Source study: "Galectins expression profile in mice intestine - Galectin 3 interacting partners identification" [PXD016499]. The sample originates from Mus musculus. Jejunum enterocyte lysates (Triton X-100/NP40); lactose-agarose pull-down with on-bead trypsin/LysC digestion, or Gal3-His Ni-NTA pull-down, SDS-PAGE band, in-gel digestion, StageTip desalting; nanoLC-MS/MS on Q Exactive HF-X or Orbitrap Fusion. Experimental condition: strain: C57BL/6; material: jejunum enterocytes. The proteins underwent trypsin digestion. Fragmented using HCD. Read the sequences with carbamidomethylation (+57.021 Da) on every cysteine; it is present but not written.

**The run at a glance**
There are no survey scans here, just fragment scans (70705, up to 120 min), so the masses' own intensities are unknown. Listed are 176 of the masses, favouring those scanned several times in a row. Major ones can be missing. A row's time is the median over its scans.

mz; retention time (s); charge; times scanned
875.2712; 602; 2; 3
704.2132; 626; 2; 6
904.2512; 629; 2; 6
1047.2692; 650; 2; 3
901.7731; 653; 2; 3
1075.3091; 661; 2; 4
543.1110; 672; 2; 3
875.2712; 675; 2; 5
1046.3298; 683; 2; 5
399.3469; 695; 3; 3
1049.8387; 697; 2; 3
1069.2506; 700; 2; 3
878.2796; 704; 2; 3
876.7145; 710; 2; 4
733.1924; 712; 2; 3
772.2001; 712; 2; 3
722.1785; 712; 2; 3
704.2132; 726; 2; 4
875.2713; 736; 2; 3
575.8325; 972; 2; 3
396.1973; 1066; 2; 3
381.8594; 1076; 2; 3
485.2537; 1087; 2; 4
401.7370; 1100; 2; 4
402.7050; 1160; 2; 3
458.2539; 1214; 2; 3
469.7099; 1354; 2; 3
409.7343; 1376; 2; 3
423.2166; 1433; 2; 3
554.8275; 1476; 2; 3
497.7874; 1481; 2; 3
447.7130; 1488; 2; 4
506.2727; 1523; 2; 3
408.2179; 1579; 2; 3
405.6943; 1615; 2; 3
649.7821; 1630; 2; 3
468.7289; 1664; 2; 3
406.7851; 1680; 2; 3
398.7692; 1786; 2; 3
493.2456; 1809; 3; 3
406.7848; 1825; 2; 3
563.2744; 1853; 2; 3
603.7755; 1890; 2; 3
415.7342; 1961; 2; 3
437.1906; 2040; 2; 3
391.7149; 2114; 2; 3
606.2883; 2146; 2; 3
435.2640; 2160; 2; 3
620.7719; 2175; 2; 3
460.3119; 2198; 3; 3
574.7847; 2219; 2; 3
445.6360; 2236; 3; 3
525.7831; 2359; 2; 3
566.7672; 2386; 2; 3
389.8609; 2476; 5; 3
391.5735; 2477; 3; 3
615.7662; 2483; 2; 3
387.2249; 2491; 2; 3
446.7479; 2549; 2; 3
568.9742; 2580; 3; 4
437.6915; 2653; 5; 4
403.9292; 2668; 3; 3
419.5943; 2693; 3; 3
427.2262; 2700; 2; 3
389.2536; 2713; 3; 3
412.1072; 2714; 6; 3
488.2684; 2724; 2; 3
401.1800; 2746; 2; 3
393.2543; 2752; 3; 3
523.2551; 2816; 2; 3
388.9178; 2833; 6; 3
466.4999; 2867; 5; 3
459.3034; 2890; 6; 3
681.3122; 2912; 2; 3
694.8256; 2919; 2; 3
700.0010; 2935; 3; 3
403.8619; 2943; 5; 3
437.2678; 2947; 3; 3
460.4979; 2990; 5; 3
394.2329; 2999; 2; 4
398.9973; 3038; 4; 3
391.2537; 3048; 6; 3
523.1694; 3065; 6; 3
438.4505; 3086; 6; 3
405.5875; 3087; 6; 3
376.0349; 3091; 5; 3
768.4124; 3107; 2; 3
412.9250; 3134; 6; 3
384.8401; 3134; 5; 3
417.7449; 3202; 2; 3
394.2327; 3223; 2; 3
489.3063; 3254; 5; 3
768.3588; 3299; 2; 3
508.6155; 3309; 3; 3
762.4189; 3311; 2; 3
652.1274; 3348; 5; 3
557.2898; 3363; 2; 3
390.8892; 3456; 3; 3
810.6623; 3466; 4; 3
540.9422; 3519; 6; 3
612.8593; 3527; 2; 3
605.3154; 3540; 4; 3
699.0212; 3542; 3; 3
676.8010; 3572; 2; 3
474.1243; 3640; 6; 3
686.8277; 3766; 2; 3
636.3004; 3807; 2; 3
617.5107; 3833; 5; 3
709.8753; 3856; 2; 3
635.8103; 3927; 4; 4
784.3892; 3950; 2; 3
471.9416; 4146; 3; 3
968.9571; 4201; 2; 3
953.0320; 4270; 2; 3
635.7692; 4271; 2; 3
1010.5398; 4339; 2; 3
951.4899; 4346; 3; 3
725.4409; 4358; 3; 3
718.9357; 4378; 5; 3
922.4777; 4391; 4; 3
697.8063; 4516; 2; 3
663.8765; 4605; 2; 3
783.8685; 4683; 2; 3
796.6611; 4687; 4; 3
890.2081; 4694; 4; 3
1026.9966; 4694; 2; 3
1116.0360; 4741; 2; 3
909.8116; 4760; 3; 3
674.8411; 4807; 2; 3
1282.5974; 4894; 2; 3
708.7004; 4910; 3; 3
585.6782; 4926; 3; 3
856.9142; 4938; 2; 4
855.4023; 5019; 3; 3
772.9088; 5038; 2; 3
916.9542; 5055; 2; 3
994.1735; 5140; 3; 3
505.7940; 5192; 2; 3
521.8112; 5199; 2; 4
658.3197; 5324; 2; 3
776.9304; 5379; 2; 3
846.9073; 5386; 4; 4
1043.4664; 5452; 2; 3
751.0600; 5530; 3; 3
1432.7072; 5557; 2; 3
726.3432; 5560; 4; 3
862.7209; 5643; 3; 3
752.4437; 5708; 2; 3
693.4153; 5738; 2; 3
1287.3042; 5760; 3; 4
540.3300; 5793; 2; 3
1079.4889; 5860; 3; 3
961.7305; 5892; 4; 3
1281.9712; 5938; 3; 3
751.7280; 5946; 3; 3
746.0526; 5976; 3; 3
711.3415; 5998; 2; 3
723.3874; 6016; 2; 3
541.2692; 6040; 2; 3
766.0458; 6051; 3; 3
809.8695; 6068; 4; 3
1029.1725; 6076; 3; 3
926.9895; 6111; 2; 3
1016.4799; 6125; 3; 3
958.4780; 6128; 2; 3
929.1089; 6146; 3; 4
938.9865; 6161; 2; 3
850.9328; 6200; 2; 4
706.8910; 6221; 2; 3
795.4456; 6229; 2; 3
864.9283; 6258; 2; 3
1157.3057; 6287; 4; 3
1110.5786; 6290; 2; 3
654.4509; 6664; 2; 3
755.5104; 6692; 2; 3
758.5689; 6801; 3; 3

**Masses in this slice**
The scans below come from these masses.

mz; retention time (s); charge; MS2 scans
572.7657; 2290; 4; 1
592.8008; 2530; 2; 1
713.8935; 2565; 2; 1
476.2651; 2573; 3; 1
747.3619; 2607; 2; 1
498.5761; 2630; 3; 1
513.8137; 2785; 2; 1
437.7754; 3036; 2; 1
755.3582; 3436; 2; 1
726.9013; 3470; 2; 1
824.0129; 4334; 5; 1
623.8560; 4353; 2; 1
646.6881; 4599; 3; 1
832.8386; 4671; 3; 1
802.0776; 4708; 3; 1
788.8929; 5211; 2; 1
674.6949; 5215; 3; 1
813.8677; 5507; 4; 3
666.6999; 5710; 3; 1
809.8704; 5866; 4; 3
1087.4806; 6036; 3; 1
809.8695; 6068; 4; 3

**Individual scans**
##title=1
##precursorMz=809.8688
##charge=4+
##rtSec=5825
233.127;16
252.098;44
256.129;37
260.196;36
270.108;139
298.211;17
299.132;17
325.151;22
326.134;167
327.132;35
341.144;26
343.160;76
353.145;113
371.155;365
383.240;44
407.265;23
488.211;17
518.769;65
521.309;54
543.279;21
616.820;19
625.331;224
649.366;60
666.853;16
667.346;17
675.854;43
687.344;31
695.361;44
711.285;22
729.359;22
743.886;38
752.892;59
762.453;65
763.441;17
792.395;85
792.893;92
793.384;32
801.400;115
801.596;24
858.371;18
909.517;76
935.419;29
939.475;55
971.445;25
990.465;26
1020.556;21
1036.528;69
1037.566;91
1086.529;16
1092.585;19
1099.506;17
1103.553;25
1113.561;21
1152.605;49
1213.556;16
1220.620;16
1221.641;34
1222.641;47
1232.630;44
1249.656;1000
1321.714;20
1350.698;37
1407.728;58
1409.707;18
Proposed sequence: NPVNYFAEVEQMAFDPSNM[Oxidation]PPGIEPSPDK
Estimated confidence: very low, 35%
Could also be: NPVNYFAEVEQM[Oxidation]AFDPSNMPPGIEPSPDK [very low, 20%]
Same sequence; the site is what is uncertain.
Peak labels (best match):
518.769: y10^2+
543.279: y5
935.419: b8
939.475: y9
1036.528: y10
Probable co-eluting peptide: DPGTPDQFLQNFLK (2+), giving y2 260.196, b3 270.108, b4 371.155, y3 407.265, y4 521.309, y5 649.366, y6 762.453, y7 909.517, b9 971.445, b10 1099.506, y9 1152.605, y10 1249.656, y11 1350.698, y12 1407.728

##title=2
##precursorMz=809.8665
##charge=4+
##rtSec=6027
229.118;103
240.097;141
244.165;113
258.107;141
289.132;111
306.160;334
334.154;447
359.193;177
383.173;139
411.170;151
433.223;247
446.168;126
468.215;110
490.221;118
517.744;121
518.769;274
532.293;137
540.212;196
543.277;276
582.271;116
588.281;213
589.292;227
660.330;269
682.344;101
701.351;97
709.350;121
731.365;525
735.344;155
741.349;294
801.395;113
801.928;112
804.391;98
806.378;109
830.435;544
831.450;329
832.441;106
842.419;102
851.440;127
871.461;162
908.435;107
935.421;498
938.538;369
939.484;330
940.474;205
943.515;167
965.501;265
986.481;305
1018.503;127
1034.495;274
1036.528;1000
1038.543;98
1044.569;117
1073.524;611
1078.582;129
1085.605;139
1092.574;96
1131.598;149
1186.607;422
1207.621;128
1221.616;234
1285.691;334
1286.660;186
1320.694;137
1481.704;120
Proposed sequence: NPVNYFAEVEQMAFDPSNM[Oxidation]PPGIEPSPDK
Estimated confidence: high, 85%
Peak labels:
359.193: y3
446.168: internal PSNM[Oxidation]
518.769: y10^2+
543.277: y5
588.281: b5
709.350: y14-64^2+
735.344: b6
741.349: y14^2+
806.378: b7
842.419: y8
935.421: b8
939.484: y9
1034.495: b9
1036.528: y10
1481.704: y14

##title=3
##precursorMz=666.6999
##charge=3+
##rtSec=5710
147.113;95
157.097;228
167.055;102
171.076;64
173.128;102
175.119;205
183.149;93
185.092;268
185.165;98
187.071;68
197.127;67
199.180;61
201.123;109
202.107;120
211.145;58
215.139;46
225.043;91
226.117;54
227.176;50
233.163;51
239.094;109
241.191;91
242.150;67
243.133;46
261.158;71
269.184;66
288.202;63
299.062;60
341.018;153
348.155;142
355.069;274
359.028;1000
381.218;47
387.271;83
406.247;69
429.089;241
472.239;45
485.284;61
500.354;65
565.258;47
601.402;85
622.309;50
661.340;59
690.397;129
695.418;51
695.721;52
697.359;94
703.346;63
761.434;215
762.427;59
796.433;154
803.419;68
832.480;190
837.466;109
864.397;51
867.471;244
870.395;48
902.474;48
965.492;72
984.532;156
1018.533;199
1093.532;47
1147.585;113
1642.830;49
Proposed sequence: [Acetyl]-LIHFSGVALGEACTIVLR
Estimated confidence: high, 85%
Peak labels:
175.119: y1
241.191: a2
242.150: internal ALG
269.184: b2
288.202: y2
381.218: y6^2+
387.271: y3
406.247: b3
500.354: y4
601.402: y5
697.359: b6
761.434: y6
796.433: b7
867.471: b8
1018.533: y9

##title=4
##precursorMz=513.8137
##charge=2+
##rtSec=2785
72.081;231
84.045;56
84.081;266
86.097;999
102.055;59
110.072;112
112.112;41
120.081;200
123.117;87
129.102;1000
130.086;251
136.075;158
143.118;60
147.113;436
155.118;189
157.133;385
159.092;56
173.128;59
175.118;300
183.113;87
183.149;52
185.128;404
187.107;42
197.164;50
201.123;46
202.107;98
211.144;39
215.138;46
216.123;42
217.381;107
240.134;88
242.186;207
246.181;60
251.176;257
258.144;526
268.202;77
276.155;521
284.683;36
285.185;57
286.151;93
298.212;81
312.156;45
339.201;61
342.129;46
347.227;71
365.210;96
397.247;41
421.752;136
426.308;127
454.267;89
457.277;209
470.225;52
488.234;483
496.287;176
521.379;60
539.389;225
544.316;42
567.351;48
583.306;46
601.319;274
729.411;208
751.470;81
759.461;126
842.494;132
Proposed sequence: LAIKLPDEK
Estimated confidence: very high, 99%
Peak labels:
84.045: immonium E-18
84.081: immonium K-17
86.097: immonium L/I
102.055: immonium E
129.102: y1-18
130.086: y1-17
147.113: y1
157.133: a2
183.149: internal LP-28
185.128: b2
211.144: internal LP
242.186: internal IK
258.144: y2-18
276.155: y2
298.212: b3
342.129: internal PDE
365.210: y6^2+
421.752: y7^2+
426.308: b4
454.267: internal KLPD
470.225: y4-18
488.234: y4
521.379: b5-18
539.389: b5
583.306: y5-18
601.319: y5
729.411: y6
751.470: b7
842.494: y7

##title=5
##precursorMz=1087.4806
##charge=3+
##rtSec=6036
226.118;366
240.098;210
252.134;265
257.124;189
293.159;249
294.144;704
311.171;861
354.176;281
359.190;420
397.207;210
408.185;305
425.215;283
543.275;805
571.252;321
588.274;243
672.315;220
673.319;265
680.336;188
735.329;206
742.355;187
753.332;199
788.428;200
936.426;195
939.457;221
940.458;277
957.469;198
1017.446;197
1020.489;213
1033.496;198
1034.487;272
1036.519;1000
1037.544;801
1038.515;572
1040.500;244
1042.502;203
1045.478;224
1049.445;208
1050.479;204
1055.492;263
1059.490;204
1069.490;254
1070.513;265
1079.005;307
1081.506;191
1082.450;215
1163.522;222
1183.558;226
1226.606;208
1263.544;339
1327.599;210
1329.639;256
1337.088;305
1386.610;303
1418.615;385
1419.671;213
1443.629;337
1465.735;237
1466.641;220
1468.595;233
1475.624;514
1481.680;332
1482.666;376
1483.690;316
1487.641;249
Proposed sequence: NPVNYFAEVEQMAFDPSNM[Oxidation]PPGIEPSPDK, carrying an aluminium ion in place of three protons (+23.958 Da) at an undetermined site
Estimated confidence: low, 40%
Peak labels:
252.134: internal PPG
293.159: b3-18
294.144: b3-17
311.171: b3
359.190: y3
397.207: internal PGIE
408.185: b4-17
425.215: b4
543.275: y5
571.252: b5-17
588.274: b5
672.315: y6
1017.446: y19-64^2+
1034.487: b9
1036.519: y10
1049.445: y19^2+
1163.522: b10
1183.558: y11
1263.544: y23^2+
1337.088: y24^2+
1386.610: y25-64^2+
1418.615: y25^2+
1443.629: y26-64^2+
1466.641: y26-18^2+
1475.624: y26^2+
1481.680: y14

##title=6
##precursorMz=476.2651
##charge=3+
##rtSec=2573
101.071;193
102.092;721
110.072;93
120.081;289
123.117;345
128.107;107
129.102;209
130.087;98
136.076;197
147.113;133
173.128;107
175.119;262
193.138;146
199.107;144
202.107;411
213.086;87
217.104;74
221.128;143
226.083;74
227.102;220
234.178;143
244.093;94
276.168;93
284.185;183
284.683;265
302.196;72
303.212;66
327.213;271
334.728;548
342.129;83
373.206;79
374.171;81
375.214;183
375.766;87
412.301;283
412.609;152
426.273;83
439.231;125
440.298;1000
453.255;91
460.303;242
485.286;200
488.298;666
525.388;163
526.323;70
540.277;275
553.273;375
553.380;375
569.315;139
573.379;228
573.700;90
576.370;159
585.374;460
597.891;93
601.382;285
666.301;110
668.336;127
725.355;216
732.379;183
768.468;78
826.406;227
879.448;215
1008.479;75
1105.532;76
Proposed sequence: RAFIITGQTYTR
Estimated confidence: very high, 99%
Peak labels:
101.071: immonium Q
120.081: immonium F
136.076: immonium Y
175.119: y1
276.168: y2
375.214: b3
439.231: y3
460.303: a4
488.298: b4
540.277: y4
601.382: b5
668.336: y5
725.355: y6
826.406: y7
Probable co-eluting peptide: RVALLQDPEFYEHRK (4+), giving y1 147.113, y2 303.212, b3 327.213, b4 440.298, b5 553.380, y4 569.315, y5 732.379, y6 879.448

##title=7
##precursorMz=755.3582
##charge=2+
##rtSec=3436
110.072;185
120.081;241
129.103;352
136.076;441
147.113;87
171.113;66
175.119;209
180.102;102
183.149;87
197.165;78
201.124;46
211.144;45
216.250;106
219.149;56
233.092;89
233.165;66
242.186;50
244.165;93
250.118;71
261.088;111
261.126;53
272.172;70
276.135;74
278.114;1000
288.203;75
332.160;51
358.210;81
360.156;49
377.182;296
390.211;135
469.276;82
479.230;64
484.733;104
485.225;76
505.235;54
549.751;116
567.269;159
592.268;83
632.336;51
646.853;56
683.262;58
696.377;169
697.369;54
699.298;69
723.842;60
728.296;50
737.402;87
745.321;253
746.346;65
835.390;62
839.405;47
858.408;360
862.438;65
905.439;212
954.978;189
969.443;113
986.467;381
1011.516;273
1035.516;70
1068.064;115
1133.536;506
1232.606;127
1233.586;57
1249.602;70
Proposed sequence: YNVFQIH[Oxidation]SDSQR
Estimated confidence: high, 90%
Peak labels:
110.072: immonium H
120.081: immonium F
136.076: immonium Y
175.119: y1
250.118: a2
261.088: b2-17
276.135: internal FQ
278.114: b2
360.156: b3-17
377.182: b3
390.211: y3
484.733: y8-18^2+
485.225: y8-17^2+
505.235: y4
567.269: y9^2+
592.268: y5
728.296: y6-17
745.321: y6
746.346: p-18^2+
858.408: y7
969.443: y8-17
986.467: y8
1133.536: y9
1232.606: y10

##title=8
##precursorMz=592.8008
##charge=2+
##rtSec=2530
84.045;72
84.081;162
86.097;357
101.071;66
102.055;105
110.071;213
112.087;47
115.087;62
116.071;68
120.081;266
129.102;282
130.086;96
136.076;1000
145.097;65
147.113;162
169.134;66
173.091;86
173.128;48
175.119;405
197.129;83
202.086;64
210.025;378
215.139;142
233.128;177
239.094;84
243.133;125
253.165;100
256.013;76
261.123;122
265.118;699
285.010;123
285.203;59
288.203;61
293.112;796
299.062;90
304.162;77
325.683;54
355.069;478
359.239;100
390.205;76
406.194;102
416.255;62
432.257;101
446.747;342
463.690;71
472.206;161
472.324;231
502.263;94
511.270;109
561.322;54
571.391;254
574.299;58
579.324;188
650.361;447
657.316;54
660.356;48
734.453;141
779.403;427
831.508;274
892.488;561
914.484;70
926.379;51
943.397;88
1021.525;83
Proposed sequence: YELEAFKER
Estimated confidence: very high, 99%
Peak labels:
84.045: immonium E-18
84.081: immonium K-17
86.097: immonium L/I
102.055: immonium E
112.087: immonium R-17
120.081: immonium F
136.076: immonium Y
175.119: y1
215.139: internal EL-28
243.133: internal EL
265.118: a2
293.112: b2
304.162: y2
325.683: y5^2+
390.205: y6^2+
406.194: b3
432.257: y3
446.747: y7^2+
502.263: y8-18^2+
511.270: y8^2+
579.324: y4
650.361: y5
779.403: y6
892.488: y7
1021.525: y8

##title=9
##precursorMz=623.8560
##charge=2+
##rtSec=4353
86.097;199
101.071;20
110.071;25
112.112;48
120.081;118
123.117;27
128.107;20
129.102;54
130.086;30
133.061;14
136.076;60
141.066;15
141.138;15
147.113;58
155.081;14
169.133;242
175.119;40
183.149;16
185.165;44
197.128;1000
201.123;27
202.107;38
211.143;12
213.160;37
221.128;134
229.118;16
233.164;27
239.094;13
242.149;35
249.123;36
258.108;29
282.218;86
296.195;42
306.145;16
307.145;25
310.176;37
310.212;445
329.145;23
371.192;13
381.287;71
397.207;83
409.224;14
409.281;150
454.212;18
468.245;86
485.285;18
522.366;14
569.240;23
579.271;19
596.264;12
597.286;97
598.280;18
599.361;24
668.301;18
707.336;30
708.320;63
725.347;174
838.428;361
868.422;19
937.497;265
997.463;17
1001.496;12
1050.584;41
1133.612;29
Proposed sequence: [Delta:H(2)C(2)]-LGIVLQEASYK
Estimated confidence: high, 85%
Peak labels:
86.097: immonium L/I
101.071: immonium Q
112.112: a1
129.102: y1-18
130.086: y1-17
136.076: immonium Y
147.113: y1
169.133: a2
185.165: internal IV-28
197.128: b2
213.160: internal IV
242.149: internal LQ
258.108: internal QE
282.218: a3
310.176: y2
310.212: b3
329.145: internal QEA
371.192: internal LQE
381.287: a4
397.207: y3
409.281: b4
468.245: y4
522.366: b5
579.271: y5-18
597.286: y5
707.336: y6-18
708.320: y6-17
725.347: y6
838.428: y7
937.497: y8
1050.584: y9

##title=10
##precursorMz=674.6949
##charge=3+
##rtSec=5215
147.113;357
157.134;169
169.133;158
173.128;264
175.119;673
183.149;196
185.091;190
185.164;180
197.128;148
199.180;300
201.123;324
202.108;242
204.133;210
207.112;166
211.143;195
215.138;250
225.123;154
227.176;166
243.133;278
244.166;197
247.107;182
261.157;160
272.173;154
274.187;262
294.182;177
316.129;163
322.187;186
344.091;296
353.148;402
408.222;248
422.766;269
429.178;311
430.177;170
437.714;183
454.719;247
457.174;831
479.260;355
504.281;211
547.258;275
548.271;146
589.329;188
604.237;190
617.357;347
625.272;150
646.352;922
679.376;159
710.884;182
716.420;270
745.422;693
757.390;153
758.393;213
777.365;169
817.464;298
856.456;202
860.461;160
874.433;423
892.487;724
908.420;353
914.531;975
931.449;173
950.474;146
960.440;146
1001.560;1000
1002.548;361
Proposed sequence: [Acetyl]-LCNPPVNAISPTVITEVR
Estimated confidence: high, 85%
Peak labels:
175.119: y1
274.187: y2
294.182: internal PPV
316.129: b2
408.222: internal NPPV
430.177: b3
479.260: internal PPVNA
504.281: y4
617.357: y5
716.420: y6
817.464: y7
908.420: b8
914.531: y8
1001.560: y9

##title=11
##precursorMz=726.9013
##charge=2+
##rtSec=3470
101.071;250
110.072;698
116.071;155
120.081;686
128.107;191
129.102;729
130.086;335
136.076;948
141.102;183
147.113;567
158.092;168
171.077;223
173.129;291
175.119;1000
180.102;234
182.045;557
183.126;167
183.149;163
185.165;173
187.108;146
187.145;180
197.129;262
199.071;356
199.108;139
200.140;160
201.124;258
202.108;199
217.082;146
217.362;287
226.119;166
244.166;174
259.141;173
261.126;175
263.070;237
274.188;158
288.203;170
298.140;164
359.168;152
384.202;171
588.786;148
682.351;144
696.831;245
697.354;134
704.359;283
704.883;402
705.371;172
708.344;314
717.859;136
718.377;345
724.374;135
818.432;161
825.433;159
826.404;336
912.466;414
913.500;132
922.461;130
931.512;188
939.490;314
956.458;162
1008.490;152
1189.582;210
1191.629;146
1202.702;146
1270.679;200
Proposed sequence: [Delta:H(2)C(2)]-RAFIITGQTYTR
Estimated confidence: low, 40%
Peak labels:
101.071: immonium Q
120.081: immonium F
136.076: immonium Y
158.092: y1-17
175.119: y1
183.126: b1
259.141: y2-17
384.202: b3-17
826.404: y7
922.461: y8-17
939.490: y8
1270.679: y11

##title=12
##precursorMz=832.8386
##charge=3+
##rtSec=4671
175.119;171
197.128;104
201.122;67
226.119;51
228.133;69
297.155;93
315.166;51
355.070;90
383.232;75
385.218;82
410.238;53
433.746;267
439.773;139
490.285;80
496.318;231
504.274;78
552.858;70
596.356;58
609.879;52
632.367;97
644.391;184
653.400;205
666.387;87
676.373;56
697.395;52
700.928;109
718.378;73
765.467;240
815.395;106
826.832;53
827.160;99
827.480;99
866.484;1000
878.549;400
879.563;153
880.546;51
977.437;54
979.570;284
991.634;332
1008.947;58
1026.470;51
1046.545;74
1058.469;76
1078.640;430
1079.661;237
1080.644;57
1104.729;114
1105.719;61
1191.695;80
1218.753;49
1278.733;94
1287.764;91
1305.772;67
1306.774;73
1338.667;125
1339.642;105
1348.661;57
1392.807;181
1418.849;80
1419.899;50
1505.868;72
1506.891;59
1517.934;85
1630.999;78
Proposed sequence: VRIPAEVLILNSIVLPHKELSR
Estimated confidence: very high, 99%
Peak labels:
175.119: y1
201.122: internal SI
228.133: internal LN
297.155: internal LNS-18
315.166: internal LNS
383.232: b7^2+
385.218: y6^2+
433.746: y7^2+
439.773: b8^2+
490.285: y8^2+
496.318: b9^2+
504.274: y4
552.858: b10^2+
596.356: y10^2+
609.879: b11^2+
632.367: y5
644.391: b12-18^2+
653.400: b12^2+
666.387: b6
700.928: b13-18^2+
765.467: b7
826.832: p-18^3+
827.160: p-17^3+
866.484: y7
878.549: b8
979.570: y8
991.634: b9
1078.640: y9
1104.729: b10
1218.753: b11
1278.733: y11
1287.764: b12-18
1305.772: b12
1306.774: b12 isotope
1392.807: y12
1418.849: b13
1505.868: y13
1517.934: b14
1630.999: b15

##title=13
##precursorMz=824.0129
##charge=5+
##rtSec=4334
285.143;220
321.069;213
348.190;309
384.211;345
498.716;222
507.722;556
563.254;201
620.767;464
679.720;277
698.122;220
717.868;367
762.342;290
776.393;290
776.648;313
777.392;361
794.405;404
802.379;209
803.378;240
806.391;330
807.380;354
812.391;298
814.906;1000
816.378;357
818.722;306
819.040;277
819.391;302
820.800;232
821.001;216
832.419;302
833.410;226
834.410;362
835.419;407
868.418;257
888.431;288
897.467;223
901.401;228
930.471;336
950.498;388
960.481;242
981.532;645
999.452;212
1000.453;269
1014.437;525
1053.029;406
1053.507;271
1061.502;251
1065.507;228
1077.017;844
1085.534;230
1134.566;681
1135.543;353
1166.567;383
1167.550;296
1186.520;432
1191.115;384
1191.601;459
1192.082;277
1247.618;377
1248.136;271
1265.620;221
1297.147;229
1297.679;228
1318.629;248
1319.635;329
Proposed sequence: GDHRYPSSNPESPVVILYSEIGHEEFSNIHHQLISK
Estimated confidence: high, 90%
Peak labels:
498.716: b9-18^2+
507.722: b9^2+
620.767: b11^2+
717.868: y12-18^2+
762.342: b14^2+
794.405: y20^3+
803.378: b15-17^2+
868.418: b16^2+
888.431: y15^2+
1014.437: b9
1053.029: y18^2+
1085.534: b29^3+
1134.566: y19^2+
1191.115: y20^2+
1247.618: y21^2+

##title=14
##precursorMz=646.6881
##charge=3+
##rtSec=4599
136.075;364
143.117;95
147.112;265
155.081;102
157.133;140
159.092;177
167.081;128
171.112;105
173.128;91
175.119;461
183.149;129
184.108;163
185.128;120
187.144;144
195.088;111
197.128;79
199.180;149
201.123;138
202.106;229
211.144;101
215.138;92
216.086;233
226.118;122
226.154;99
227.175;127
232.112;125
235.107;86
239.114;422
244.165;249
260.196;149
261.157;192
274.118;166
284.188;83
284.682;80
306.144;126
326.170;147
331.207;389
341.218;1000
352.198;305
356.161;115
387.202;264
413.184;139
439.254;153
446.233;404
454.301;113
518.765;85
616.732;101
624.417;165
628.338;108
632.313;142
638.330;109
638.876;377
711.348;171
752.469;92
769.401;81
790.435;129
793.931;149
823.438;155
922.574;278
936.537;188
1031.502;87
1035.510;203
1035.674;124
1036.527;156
Proposed sequence: THLPIDLLPKSFWENK
Estimated confidence: high, 90%
Peak labels:
147.112: y1
159.092: immonium W
239.114: b2
261.157: y2
352.198: b3
793.931: y13^2+

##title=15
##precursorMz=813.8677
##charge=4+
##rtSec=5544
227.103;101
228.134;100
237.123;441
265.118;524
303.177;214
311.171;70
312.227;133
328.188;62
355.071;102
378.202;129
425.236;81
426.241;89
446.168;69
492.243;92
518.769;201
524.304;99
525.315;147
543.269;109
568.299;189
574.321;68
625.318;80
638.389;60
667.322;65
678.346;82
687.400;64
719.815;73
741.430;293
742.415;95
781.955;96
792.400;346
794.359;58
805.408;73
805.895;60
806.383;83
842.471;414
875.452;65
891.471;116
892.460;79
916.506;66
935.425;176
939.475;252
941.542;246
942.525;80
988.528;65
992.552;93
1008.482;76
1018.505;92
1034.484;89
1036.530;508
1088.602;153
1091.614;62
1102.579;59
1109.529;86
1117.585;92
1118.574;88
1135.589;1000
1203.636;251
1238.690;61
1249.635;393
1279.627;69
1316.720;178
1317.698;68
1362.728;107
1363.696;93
Relative to scan 2, the neutral mass is about 16.00 Da heavier. The peaks in common include that scan's b7, b8, b9, y9, y10 and y10^2+.
Proposed sequence: NPVNYFAEVEQM[Oxidation]AFDPSNM[Oxidation]PPGIEPSPDK
Estimated confidence: high, 90%
Peak labels:
311.171: b3
518.769: y10^2+
806.383: b7
935.425: b8
939.475: y9
1034.484: b9
1036.530: y10
Probable co-eluting peptide: TYINPFVNFLDQR (2+), giving b2 265.118, y2 303.177, b3 378.202, b4 492.243, y6 792.400, y7 891.471, y9 1135.589, y10 1249.635

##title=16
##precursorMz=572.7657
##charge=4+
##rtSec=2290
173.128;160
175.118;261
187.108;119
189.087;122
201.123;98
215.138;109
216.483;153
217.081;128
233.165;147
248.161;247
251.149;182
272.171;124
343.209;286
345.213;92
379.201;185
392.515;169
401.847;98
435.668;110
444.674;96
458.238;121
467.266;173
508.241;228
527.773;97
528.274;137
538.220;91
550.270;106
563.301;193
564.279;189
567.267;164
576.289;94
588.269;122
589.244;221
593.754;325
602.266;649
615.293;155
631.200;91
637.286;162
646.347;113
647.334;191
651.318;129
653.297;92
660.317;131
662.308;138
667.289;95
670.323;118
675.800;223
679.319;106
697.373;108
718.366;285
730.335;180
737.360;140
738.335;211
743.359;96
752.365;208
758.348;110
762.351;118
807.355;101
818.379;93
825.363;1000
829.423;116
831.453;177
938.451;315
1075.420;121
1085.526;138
Proposed sequence: KSEEDGKEYHFISTEEMTK
Estimated confidence: very high, 99%
Peak labels:
248.161: y2
379.201: y3
401.847: b10^3+
508.241: y4
567.267: y14^3+
589.244: b5
593.754: b10-17^2+
602.266: b10^2+
637.286: y5
667.289: b11-17^2+
675.800: b11^2+
738.335: y6
807.355: y7-18
825.363: y7
938.451: y8
1085.526: y9

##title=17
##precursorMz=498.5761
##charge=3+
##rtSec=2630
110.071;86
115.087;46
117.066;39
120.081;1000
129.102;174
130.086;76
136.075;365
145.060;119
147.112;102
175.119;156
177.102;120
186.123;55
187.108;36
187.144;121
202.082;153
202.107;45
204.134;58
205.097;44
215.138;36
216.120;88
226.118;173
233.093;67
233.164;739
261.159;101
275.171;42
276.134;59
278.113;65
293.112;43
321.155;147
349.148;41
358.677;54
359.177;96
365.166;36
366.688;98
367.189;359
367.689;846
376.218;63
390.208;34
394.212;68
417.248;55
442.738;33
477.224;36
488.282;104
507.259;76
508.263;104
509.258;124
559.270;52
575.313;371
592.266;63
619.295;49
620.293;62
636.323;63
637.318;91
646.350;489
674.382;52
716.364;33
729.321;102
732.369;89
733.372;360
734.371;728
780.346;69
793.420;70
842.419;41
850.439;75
Relative to scan 7, the neutral mass is about 16.00 Da lighter. Shared peaks include scan 7's b2, y1, y3 and y5. Moved by the same mass, divided by the ion's charge: scan 7's y6 to 729.321, y9^2+ to 559.270.
Proposed sequence: YNVFQIHSDSQR
Estimated confidence: very high, 99%
Peak labels:
110.071: immonium H
120.081: immonium F
136.075: immonium Y
175.119: y1
278.113: b2
365.166: y6^2+
390.208: y3
477.224: y8-17^2+
488.282: internal VFQI
559.270: y9^2+
592.266: y5
729.321: y6

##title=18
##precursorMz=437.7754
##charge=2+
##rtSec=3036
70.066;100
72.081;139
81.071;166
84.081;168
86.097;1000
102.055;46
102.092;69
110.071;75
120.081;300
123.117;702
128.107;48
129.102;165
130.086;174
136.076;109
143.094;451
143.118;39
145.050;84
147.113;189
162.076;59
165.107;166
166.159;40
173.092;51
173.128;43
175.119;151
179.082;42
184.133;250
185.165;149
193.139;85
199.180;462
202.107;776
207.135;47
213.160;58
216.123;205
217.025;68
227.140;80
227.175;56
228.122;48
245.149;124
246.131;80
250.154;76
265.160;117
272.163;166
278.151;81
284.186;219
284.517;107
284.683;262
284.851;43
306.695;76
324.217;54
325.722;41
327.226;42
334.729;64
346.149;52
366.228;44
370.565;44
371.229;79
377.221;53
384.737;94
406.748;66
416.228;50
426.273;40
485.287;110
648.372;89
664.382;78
Proposed sequence: LITAVVMK
Estimated confidence: high, 95%
Peak labels:
72.081: immonium V
84.081: immonium K-17
86.097: immonium L/I
129.102: y1-18
130.086: y1-17
147.113: y1
199.180: a2
227.175: b2
278.151: y2
371.229: internal TAVV
377.221: y3
648.372: y6

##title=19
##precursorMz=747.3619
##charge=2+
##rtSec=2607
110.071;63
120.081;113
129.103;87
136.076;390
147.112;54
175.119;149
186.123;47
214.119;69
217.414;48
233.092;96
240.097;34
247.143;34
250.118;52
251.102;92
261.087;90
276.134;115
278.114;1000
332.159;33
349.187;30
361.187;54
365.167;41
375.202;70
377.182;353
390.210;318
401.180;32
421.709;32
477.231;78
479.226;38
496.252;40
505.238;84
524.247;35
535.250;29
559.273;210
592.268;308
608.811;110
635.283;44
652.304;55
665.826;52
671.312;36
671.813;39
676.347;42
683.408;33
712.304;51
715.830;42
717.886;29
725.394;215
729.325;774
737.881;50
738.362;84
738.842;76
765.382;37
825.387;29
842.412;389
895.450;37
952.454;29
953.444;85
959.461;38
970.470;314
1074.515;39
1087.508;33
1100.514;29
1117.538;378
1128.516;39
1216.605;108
The same neutral mass as scan 17, at another charge and at about the same time. Recurring here: that scan's b2, y1, y3, y5, y6, y6^2+ and y9^2+.
Proposed sequence: YNVFQIHSDSQR
Estimated confidence: very high, 99%
Peak labels:
110.071: immonium H
120.081: immonium F
136.076: immonium Y
175.119: y1
186.123: internal NV-28
214.119: internal NV
247.143: internal VF
250.118: a2
261.087: b2-17
276.134: internal FQ
278.114: b2
349.187: a3
361.187: internal NVF
365.167: y6^2+
375.202: internal VFQ
377.182: b3
390.210: y3
421.709: y7^2+
496.252: a4
505.238: y4
524.247: b4
559.273: y9^2+
592.268: y5
608.811: y10^2+
635.283: b5-17
652.304: b5
665.826: y11^2+
712.304: y6-17
729.325: y6
738.362: p-18^2+
738.842: p-17^2+
825.387: y7-17
842.412: y7
952.454: y8-18
953.444: y8-17
970.470: y8
1100.514: y9-17
1117.538: y9
1216.605: y10

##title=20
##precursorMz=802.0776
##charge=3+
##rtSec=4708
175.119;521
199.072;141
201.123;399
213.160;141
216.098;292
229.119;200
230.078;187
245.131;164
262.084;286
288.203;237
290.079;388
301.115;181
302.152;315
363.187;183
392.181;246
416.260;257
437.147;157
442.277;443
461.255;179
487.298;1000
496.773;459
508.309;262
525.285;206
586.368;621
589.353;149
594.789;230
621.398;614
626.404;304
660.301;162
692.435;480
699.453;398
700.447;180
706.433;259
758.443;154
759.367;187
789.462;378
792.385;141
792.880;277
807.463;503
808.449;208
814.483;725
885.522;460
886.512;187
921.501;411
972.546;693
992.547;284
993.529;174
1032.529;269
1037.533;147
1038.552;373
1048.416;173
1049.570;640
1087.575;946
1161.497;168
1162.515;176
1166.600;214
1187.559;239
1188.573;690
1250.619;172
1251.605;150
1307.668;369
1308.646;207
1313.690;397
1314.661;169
Proposed sequence: YVEIMSACHQRAADALVAGAIR picked at isotope +2
Estimated confidence: high, 85%
Peak labels:
175.119: y1
245.131: b2-18
288.203: y2
392.181: b3
416.260: y4
487.298: y5
586.368: y6
699.453: y7
885.522: y9

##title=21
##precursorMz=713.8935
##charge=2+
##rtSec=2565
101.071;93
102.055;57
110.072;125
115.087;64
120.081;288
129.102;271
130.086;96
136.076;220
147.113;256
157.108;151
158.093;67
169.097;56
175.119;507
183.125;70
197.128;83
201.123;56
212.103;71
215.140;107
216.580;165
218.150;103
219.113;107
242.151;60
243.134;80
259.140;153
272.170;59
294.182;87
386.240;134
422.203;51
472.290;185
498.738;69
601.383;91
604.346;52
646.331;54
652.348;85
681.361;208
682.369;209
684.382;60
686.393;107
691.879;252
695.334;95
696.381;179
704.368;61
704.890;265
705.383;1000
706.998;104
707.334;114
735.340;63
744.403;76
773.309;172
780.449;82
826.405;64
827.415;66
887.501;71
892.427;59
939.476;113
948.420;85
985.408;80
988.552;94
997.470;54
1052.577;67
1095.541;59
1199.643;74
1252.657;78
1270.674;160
Same neutral mass as scan 6, at another charge and at about the same time. Recurring here: scan 6's b5, y1 and y7.
Proposed sequence: RAFIITGQTYTR
Estimated confidence: very high, 99%
Peak labels:
101.071: immonium Q
120.081: immonium F
136.076: immonium Y
157.108: y1-18
158.093: y1-17
175.119: y1
197.128: internal IT-18
215.140: internal IT
219.113: internal AF
259.140: y2-17
422.203: y3-17
601.383: b5
704.890: p-18^2+
705.383: p-17^2+
707.334: y6-18
826.405: y7
827.415: y7 isotope
887.501: b8
939.476: y8
988.552: b9
1052.577: y9
1199.643: y10
1252.657: b11
1270.674: y11

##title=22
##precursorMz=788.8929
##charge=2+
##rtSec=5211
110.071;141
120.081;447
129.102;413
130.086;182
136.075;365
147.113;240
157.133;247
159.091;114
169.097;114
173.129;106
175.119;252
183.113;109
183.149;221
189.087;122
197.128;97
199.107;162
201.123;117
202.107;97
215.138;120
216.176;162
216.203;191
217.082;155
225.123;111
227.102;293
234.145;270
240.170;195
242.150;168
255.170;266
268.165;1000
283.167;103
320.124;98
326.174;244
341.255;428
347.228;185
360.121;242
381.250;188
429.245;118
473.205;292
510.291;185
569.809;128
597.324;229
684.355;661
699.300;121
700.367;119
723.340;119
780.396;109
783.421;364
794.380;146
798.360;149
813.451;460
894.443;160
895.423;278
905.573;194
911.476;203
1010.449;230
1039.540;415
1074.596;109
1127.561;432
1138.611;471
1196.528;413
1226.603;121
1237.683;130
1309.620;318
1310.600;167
Proposed sequence: [Delta:H(2)C(2)]-LQIWDTAGQESFR
Estimated confidence: high, 85%
Peak labels:
120.081: immonium F
159.091: immonium W
175.119: y1
240.170: a2
268.165: b2
381.250: b3
723.340: y6
794.380: y7
894.443: b8-17
895.423: y8
911.476: b8
1010.449: y9
1196.528: y10
1309.620: y11

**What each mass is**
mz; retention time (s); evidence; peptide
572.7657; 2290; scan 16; KSEEDGKEYHFISTEEMTK
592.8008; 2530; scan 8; YELEAFKER
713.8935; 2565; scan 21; RAFIITGQTYTR
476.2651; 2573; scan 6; RAFIITGQTYTR
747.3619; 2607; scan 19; YNVFQIHSDSQR
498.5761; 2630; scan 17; YNVFQIHSDSQR
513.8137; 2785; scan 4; LAIKLPDEK
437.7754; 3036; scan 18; LITAVVMK
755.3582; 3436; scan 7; YNVFQIH[Oxidation]SDSQR
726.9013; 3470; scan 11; [Delta:H(2)C(2)]-RAFIITGQTYTR (only a guess)
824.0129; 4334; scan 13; GDHRYPSSNPESPVVILYSEIGHEEFSNIHHQLISK
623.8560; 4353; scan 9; [Delta:H(2)C(2)]-LGIVLQEASYK
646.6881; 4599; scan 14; THLPIDLLPKSFWENK
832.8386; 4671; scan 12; VRIPAEVLILNSIVLPHKELSR
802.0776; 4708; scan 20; YVEIMSACHQRAADALVAGAIR picked at isotope +2
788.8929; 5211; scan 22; [Delta:H(2)C(2)]-LQIWDTAGQESFR
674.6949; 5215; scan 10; [Acetyl]-LCNPPVNAISPTVITEVR
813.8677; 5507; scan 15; NPVNYFAEVEQM[Oxidation]AFDPSNM[Oxidation]PPGIEPSPDK
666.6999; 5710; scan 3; [Acetyl]-LIHFSGVALGEACTIVLR
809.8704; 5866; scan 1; NPVNYFAEVEQMAFDPSNM[Oxidation]PPGIEPSPDK (only a guess)
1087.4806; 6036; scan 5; NPVNYFAEVEQMAFDPSNM[Oxidation]PPGIEPSPDK and an aluminium ion in place of three protons (+23.958 Da), position not fixed by the fragments (only a guess)
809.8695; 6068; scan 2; NPVNYFAEVEQMAFDPSNM[Oxidation]PPGIEPSPDK